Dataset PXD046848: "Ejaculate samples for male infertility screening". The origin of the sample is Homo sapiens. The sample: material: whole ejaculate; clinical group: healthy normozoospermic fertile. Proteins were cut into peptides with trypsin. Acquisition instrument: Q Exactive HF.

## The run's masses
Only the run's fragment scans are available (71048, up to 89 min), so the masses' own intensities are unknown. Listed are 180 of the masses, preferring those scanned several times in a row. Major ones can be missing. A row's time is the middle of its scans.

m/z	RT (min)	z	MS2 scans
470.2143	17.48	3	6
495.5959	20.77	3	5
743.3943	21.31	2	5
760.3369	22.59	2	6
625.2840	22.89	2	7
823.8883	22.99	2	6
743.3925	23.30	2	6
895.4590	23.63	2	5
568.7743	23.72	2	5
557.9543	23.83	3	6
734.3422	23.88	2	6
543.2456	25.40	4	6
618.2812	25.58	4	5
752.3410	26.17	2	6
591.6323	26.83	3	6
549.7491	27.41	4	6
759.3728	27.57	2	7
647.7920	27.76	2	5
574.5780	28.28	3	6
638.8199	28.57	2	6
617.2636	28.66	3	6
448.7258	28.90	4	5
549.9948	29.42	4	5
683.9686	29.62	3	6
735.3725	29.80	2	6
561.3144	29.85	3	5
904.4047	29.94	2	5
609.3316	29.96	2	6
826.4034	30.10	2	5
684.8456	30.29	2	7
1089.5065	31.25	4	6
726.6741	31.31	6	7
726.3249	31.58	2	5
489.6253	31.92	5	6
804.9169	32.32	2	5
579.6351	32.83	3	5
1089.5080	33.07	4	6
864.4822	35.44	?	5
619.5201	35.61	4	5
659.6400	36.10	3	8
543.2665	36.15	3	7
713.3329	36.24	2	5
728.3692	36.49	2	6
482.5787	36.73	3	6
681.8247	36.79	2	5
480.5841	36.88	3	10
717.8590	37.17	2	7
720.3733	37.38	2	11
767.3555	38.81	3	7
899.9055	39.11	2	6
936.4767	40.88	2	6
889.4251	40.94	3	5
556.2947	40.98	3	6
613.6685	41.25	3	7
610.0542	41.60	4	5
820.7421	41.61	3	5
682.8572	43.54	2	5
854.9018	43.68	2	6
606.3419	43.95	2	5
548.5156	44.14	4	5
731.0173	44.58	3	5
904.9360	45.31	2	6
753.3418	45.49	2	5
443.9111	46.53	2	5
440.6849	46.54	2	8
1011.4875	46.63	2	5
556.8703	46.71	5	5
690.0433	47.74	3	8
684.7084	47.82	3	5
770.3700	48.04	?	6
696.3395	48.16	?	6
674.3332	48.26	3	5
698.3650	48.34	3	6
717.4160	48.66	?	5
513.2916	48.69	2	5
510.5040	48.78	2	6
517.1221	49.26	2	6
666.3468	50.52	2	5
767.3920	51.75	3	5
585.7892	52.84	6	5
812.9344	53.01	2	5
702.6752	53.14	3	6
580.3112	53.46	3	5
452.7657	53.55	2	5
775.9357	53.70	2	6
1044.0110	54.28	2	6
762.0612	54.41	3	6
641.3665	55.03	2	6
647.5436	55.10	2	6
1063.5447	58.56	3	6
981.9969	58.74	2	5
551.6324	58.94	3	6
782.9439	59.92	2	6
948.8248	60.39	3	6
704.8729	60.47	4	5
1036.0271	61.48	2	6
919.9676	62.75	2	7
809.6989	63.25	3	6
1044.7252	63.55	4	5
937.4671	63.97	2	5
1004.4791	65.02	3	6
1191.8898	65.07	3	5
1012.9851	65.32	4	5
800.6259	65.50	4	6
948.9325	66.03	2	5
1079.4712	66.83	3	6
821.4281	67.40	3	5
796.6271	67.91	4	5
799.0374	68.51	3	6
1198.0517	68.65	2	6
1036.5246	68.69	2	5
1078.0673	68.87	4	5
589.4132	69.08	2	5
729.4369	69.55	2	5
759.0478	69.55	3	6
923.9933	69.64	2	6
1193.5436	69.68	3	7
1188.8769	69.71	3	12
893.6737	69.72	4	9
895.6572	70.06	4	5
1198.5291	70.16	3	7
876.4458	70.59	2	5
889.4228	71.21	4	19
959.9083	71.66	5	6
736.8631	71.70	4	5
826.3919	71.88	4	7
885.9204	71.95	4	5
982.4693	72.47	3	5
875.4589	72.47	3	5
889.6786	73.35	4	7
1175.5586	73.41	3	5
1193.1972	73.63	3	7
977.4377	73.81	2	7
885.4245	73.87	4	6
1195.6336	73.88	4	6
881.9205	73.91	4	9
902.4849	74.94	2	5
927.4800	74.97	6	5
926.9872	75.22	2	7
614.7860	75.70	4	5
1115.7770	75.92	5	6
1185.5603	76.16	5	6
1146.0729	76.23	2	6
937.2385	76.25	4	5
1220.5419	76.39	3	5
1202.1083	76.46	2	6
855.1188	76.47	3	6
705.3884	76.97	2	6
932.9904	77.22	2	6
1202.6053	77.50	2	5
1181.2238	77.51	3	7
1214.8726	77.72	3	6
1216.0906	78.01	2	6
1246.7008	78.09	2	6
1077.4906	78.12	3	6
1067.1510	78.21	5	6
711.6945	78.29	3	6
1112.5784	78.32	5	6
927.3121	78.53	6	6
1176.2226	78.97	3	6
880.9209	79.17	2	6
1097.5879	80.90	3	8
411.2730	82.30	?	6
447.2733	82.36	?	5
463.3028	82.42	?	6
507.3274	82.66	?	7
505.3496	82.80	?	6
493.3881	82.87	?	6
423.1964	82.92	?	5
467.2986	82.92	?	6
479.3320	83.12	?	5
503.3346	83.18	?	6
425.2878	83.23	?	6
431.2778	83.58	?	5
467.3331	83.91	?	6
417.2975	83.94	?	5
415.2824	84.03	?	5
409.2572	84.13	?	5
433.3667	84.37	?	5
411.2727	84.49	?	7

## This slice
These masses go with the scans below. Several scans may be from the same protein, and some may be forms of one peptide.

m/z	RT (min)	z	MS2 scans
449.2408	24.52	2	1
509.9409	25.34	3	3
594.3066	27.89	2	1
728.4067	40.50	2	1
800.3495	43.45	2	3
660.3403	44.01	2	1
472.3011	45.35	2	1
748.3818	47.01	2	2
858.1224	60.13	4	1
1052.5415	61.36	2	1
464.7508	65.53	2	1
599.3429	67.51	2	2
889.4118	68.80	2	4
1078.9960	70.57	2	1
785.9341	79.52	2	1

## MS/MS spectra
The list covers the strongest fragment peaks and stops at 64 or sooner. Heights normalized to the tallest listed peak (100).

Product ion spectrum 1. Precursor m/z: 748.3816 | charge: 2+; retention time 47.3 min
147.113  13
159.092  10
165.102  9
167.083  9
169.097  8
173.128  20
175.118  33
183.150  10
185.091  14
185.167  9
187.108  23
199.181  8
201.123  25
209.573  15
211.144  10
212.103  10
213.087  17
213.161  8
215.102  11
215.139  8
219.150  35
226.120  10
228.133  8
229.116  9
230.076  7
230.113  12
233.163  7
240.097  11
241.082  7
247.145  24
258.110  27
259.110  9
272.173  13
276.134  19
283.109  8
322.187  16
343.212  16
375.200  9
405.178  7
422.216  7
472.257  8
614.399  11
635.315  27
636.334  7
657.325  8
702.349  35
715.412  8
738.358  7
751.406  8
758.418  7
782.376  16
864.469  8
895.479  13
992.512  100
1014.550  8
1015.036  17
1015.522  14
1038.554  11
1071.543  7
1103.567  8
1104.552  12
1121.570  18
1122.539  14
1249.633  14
Possible identities:
  VFQEPLFYEAPR, probability 99%
Protein: Procathepsin L (CTSL, P07711)
Annotation: 175.118 y1, 219.150 a2, 247.145 b2, 272.173 y2, 343.212 y3, 375.200 b3, 405.178 int(FQE), 472.257 y4, 635.315 y5, 782.376 y6, 895.479 y7, 992.512 y8, 1103.567 y9-18, 1104.552 y9-17, 1121.570 y9, 1249.633 y10

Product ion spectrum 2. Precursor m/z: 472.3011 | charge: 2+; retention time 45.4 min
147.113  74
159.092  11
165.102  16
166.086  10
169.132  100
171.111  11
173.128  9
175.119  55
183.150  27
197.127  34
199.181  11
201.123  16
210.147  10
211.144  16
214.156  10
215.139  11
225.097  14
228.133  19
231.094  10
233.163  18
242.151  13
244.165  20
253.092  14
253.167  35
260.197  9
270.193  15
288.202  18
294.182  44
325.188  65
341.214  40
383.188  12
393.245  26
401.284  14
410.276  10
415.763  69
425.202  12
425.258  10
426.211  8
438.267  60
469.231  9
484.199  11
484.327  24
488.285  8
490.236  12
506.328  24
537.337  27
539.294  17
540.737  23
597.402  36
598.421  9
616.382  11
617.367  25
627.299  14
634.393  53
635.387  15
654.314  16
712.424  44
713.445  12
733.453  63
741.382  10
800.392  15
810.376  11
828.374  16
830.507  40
Possible identities: no confident match

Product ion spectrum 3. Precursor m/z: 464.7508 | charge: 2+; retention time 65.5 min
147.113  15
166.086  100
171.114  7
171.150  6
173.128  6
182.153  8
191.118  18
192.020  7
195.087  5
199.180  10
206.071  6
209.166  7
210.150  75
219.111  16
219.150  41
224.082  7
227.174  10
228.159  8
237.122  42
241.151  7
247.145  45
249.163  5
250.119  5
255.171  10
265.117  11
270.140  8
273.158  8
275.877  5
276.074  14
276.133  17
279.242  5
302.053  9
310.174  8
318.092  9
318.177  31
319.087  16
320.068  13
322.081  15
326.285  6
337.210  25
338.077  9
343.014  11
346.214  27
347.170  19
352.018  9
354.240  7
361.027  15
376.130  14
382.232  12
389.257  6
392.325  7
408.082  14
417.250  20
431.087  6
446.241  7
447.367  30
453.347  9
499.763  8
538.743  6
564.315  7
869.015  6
Possible identities:
  VFVAFQAF, probability 99%
Protein: Pancreatic adenocarcinoma up-regulated factor (ZG16B, Q96DA0)
Annotation: 166.086 y1, 219.111 y2-18, 219.150 a2, 237.122 y2, 247.145 b2, 346.214 b3, 347.170 y3-18, 389.257 a4, 417.250 b4, 446.241 int(VAFQ), 564.315 b5

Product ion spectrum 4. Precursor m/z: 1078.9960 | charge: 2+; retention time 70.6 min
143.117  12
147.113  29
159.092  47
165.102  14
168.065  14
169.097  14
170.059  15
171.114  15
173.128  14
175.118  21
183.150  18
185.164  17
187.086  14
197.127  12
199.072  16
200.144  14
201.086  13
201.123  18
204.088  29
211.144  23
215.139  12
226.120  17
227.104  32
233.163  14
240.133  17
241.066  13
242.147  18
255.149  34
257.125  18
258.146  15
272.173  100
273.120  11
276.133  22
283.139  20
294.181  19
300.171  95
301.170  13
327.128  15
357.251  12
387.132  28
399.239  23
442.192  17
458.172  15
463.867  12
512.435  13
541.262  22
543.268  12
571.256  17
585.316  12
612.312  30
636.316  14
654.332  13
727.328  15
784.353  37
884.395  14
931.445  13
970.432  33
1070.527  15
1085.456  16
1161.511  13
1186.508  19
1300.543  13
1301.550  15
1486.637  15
Possible identities:
  WLVANSWNTDWGDNGFFK, probability 99%
Protein: Cathepsin B (CTSB, P07858)
Annotation: 147.113 y1, 159.092 imm(W), 272.173 a2, 273.120 int(ANS), 294.181 y2, 300.171 b2, 399.239 b3, 612.312 y5, 654.332 b6-17, 727.328 y6, 784.353 y7, 970.432 y8, 1085.456 y9, 1186.508 y10, 1300.543 y11, 1301.550 y11 isotope, 1486.637 y12

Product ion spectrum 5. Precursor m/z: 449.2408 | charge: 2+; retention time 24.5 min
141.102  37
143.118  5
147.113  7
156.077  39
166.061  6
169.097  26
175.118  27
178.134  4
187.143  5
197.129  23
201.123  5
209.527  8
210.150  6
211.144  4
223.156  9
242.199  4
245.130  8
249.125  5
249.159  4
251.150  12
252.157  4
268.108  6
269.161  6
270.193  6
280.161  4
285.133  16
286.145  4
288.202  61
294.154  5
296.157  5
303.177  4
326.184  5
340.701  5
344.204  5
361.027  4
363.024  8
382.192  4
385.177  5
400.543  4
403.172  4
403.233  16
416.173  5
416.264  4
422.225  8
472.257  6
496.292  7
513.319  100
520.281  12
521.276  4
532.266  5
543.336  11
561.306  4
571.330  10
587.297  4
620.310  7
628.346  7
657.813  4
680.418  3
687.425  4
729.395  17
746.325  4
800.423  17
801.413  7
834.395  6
Possible identities:
  PATDPLQR, probability 99%
Protein: Extracellular matrix protein 1 (ECM1, Q16610)
Annotation: 141.102 a2, 169.097 b2, 175.118 y1, 303.177 y2, 385.177 b4, 416.264 y3, 496.292 y4-17, 513.319 y4, 628.346 y5, 729.395 y6, 800.423 y7

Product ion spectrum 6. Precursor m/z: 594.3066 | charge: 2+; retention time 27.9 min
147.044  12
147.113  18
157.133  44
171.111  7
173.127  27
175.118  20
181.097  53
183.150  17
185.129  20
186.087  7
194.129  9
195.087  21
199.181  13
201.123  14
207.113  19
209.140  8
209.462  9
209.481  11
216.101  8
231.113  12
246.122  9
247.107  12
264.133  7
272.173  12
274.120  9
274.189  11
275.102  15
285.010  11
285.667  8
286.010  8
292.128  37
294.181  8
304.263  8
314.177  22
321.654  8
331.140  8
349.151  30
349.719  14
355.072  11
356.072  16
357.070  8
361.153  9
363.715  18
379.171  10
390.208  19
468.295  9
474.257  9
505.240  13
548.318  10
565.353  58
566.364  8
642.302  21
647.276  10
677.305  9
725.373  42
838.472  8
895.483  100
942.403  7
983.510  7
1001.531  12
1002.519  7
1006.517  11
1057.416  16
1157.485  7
Possible identities: unassigned

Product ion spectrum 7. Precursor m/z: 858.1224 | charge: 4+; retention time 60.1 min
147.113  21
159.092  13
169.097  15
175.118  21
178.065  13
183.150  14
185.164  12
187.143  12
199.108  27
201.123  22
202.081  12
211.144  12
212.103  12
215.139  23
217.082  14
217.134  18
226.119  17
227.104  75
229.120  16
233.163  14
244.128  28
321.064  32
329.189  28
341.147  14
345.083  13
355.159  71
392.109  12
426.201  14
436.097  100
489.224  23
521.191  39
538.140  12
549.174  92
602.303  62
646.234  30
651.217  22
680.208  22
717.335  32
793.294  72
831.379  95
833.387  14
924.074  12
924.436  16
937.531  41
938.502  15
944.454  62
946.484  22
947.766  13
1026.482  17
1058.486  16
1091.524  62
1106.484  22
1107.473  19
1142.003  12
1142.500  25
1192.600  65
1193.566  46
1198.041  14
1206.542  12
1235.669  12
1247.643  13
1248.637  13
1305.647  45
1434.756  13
Possible identities:
  C(+57.02)C(+57.02)DLPFPEQAC(+57.02)C(+57.02)AEEEKLTFINDLC(+57.02)GPR, probability 99%
Protein: Extracellular matrix protein 1 (ECM1, Q16610)
Annotation: 175.118 y1, 183.150 int(LP-28), 187.143 int(LT-28), 211.144 int(LP), 215.139 int(LT), 321.064 b2, 329.189 y3, 355.159 int(PEQ), 436.097 b3, 489.224 y4, 549.174 b4, 602.303 y5, 646.234 b5, 717.335 y6, 793.294 b6, 831.379 y7, 944.454 y8, 1026.482 y17^2+, 1091.524 y9, 1106.484 y18^2+, 1142.003 y19^2+, 1142.500 y19^2+ isotope, 1192.600 y10, 1305.647 y11

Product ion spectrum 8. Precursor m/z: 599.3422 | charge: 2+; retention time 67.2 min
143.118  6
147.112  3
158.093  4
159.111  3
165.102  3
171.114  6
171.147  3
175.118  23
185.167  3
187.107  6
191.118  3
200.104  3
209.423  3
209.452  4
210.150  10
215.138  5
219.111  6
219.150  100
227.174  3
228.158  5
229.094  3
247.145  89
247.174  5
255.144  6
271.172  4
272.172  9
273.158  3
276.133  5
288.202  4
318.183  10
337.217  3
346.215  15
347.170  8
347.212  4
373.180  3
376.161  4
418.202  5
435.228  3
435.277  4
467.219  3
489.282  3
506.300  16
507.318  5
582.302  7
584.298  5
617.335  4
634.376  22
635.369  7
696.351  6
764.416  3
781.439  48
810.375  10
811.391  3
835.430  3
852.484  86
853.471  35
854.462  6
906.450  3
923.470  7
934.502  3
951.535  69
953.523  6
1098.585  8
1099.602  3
Compared with scan 3, the neutral mass is about 269.18 Da heavier. Recurring here: that scan's b2 and b3. Shifted by that mass: that scan's y1 to 435.277 (y3 here), y2 to 506.300 (y4 here).
Possible identities:
  VFVAFQAFLR, probability 99%
Protein: Pancreatic adenocarcinoma up-regulated factor (ZG16B, Q96DA0)
Annotation: 143.118 int(VA-28), 158.093 y1-17, 171.114 int(VA), 175.118 y1, 191.118 int(AF-28), 200.104 int(QA), 219.111 int(AF), 219.150 a2, 247.145 b2, 271.172 y2-17, 276.133 int(FQ), 288.202 y2, 318.183 int(FVA), 346.215 b3, 347.170 int(AFQ), 435.277 y3, 489.282 y4-17, 506.300 y4, 617.335 y5-17, 634.376 y5, 764.416 y6-17, 781.439 y6, 835.430 y7-17, 852.484 y7, 934.502 y8-17, 951.535 y8

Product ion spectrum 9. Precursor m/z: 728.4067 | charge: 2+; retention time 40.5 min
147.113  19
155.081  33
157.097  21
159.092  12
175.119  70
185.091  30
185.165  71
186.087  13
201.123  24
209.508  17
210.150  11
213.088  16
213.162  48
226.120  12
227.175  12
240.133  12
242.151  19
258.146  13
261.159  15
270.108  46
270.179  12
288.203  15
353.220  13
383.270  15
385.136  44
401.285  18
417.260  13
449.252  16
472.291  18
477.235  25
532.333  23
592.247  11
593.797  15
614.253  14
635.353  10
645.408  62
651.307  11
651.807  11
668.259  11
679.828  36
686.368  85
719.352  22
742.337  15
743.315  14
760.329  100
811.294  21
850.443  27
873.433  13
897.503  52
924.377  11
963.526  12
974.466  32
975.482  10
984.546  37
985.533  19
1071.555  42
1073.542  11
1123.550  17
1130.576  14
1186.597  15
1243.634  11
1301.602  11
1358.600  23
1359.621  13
Possible identities:
  VILGVTIPADSNEK, probability 99%
Protein: Serine protease 58 (PRSS58, Q8IYP2)
Annotation: 147.113 y1, 185.165 a2, 213.162 b2, 258.146 y2-18, 270.179 int(LGV), 383.270 b4, 477.235 y4, 592.247 y5, 742.337 y7-18, 743.315 y7-17, 873.433 y8, 974.466 y9, 1073.542 y10, 1130.576 y11, 1243.634 y12

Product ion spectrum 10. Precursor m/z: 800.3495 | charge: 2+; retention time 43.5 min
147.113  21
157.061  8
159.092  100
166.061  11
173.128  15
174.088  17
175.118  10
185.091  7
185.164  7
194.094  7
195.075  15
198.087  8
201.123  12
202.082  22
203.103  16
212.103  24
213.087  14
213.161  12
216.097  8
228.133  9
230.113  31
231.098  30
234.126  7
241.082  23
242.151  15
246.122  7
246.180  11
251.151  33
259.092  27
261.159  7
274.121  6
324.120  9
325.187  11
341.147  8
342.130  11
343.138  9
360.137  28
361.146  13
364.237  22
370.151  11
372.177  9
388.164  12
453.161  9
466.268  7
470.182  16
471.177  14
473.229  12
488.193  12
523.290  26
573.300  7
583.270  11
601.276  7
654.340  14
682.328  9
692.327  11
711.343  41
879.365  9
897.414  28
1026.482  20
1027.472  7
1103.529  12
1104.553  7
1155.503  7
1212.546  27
Possible identities:
  NSWGEEWGMGGYVK, probability 99%
Protein: Procathepsin L (CTSL, P07711)
Annotation: 147.113 y1, 159.092 imm(W), 174.088 a2, 202.082 b2, 246.180 y2, 370.151 b3-18, 388.164 b3, 466.268 y4, 523.290 y5, 654.340 y6, 711.343 y7, 897.414 y8, 1026.482 y9, 1155.503 y10, 1212.546 y11

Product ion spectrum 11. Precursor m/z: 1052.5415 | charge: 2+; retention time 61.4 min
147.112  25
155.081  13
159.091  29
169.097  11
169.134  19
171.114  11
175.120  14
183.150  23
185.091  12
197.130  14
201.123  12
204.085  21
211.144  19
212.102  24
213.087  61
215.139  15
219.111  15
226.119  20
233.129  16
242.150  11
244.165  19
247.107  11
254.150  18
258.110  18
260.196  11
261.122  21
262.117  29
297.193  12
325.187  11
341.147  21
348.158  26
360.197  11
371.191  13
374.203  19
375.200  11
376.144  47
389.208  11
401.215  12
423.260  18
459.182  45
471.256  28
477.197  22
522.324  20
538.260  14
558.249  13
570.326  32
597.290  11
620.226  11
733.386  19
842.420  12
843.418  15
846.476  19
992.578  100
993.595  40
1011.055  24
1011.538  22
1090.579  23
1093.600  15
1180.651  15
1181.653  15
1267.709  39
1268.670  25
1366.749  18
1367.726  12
Possible identities:
  FNPDYTVSSTPPYLVYLK, probability 99%
Protein: Serine protease 58 (PRSS58, Q8IYP2)
Annotation: 147.112 y1, 260.196 y2, 262.117 b2, 374.203 int(PYL), 423.260 y3, 471.256 int(PPYL), 477.197 int(PDYT), 522.324 y4, 570.326 int(PPYLV), 620.226 b5-17, 733.386 int(PPYLVY), 992.578 y8, 1180.651 y10, 1181.653 y10 isotope, 1267.709 y11, 1366.749 y12

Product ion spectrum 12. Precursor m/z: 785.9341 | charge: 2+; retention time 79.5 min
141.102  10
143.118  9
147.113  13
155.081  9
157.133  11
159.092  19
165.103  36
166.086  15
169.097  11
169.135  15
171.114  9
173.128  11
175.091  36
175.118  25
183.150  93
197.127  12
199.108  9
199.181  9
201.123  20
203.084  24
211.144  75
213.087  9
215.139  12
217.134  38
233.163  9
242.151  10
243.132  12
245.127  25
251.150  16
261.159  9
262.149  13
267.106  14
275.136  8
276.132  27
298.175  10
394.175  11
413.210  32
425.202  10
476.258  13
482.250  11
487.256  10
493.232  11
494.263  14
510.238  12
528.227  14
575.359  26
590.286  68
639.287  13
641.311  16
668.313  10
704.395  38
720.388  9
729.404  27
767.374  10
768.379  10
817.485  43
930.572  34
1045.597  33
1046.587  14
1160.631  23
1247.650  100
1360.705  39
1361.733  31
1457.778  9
Possible identities:
  LPLSDDLLESLLSR, probability 99%
Protein: EF-hand domain-containing family member C2 (EFHC2, Q5JST6)
Annotation: 173.128 int(LS-28), 175.118 y1, 183.150 a2, 201.123 int(LS), 211.144 b2, 215.139 int(LE-28), 243.132 int(LE), 245.127 y2-17, 262.149 y2, 298.175 int(PLS), 528.227 int(PLSDD), 575.359 y5, 641.311 b6, 704.395 y6, 720.388 y13-18^2+, 729.404 y13^2+, 817.485 y7, 930.572 y8, 1045.597 y9, 1160.631 y10, 1247.650 y11, 1360.705 y12, 1457.778 y13

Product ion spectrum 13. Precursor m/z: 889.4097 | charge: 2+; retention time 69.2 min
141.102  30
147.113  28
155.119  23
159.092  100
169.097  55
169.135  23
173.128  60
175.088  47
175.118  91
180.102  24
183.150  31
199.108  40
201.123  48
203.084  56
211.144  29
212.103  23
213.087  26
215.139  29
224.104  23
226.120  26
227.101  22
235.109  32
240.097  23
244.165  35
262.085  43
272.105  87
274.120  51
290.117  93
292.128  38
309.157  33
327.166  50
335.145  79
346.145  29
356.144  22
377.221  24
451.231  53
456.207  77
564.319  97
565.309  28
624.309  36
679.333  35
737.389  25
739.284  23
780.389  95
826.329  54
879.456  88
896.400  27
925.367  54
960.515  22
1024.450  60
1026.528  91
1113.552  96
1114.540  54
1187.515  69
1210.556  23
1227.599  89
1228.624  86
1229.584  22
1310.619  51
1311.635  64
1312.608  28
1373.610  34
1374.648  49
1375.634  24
Possible identities:
  FSGLWYVVSMASDC(+57.02)R, probability 99%
Protein: Lipocalin-15 (LCN15, Q6UWW0)
Annotation: 159.092 imm(W), 175.118 y1, 235.109 b2, 272.105 int(SMA-18), 274.120 b3-18, 290.117 int(SMA), 292.128 b3, 335.145 y2, 739.284 y6, 826.329 y7, 1024.450 y9, 1187.515 y10, 1310.619 b12-18, 1373.610 y11

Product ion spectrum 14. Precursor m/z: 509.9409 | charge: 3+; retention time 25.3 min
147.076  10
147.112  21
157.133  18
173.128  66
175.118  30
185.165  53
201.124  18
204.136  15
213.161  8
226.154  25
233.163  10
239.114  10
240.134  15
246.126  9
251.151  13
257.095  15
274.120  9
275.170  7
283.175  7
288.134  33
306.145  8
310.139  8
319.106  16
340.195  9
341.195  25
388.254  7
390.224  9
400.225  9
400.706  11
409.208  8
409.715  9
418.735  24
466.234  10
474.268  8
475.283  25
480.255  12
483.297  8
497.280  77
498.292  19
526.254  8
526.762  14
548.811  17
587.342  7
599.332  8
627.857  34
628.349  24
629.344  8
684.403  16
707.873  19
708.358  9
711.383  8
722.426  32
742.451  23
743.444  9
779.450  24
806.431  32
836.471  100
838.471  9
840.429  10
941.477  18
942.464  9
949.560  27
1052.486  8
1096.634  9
Possible identities:
  LC(+57.02)GTFLGGPKPPQR, probability 99%
Protein: Cathepsin B (CTSB, P07858)
Annotation: 175.118 y1, 226.154 int(PK), 246.126 a2, 274.120 b2, 283.175 int(GPK), 288.134 int(GTF-18), 306.145 int(GTF), 319.106 int(C(+57.02)GT), 340.195 int(GGPK), 390.224 y7^2+, 400.225 y3, 418.735 y8^2+, 475.283 y9^2+, 480.255 y4-17, 497.280 y4, 548.811 y10^2+, 599.332 y11^2+, 627.857 y12^2+, 707.873 y13^2+, 722.426 y6, 779.450 y7, 836.471 y8, 949.560 y9, 1096.634 y10

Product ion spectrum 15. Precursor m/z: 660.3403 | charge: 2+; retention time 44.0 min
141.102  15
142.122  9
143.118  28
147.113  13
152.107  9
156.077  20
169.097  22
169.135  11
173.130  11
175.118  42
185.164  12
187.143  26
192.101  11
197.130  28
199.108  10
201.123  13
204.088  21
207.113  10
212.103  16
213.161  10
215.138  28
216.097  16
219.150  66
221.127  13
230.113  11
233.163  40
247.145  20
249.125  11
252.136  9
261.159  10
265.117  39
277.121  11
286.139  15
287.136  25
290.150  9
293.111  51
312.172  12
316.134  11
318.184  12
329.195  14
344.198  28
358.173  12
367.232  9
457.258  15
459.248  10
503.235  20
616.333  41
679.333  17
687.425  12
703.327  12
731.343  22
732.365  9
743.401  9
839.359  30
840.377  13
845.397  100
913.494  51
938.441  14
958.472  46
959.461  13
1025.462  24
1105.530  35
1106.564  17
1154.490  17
Possible identities:
  LTFINDLC(+71.04)GPR, probability 90%
Protein: Extracellular matrix protein 1 (ECM1, Q16610)
Annotation: 175.118 y1, 187.143 a2, 197.130 b2-18, 215.138 b2, 312.172 y3-17, 329.195 y3, 344.198 b3-18, 503.235 y4, 616.333 y5, 731.343 y6, 845.397 y7, 958.472 y8, 1105.530 y9

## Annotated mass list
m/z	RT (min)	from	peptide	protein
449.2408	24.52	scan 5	PATDPLQR	ECM1
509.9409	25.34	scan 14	LC(+57.02)GTFLGGPKPPQR	CTSB
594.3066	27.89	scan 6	unknown	-
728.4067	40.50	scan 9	VILGVTIPADSNEK	PRSS58
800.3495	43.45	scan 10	NSWGEEWGMGGYVK	CTSL
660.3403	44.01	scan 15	LTFINDLC(+71.04)GPR	ECM1
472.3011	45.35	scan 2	unknown	-
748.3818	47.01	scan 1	VFQEPLFYEAPR	CTSL
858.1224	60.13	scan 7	C(+57.02)C(+57.02)DLPFPEQAC(+57.02)C(+57.02)AEEEKLTFINDLC(+57.02)GPR	ECM1
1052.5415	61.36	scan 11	FNPDYTVSSTPPYLVYLK	PRSS58
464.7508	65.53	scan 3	VFVAFQAF	ZG16B
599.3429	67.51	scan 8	VFVAFQAFLR	ZG16B
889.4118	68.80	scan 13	FSGLWYVVSMASDC(+57.02)R	LCN15
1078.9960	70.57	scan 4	WLVANSWNTDWGDNGFFK	CTSB
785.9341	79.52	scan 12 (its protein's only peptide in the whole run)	LPLSDDLLESLLSR	EFHC2 (rests on one peptide)

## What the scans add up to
- Scans 1 and 10: 2 peptides of Procathepsin L (CTSL, P07711). These scans cover residues 105-116 and 300-313 of its 333 residues.
- Scans 3 and 8: 2 peptides of Pancreatic adenocarcinoma up-regulated factor (ZG16B, Q96DA0). These scans cover residues 86-95 of its 172 residues.
- Scans 4 and 14: 2 peptides of Cathepsin B (CTSB, P07858). These scans cover residues 58-71 and 294-311 of its 339 residues.
- Scans 5, 7 and 15: 3 peptides of Extracellular matrix protein 1 (ECM1, Q16610). These scans cover residues 326-333 and 449-476 of its 540 residues.
- Scans 9 and 11: 2 peptides of Serine protease 58 (PRSS58, Q8IYP2). These scans cover residues 18-35 and 64-77 of its 241 residues.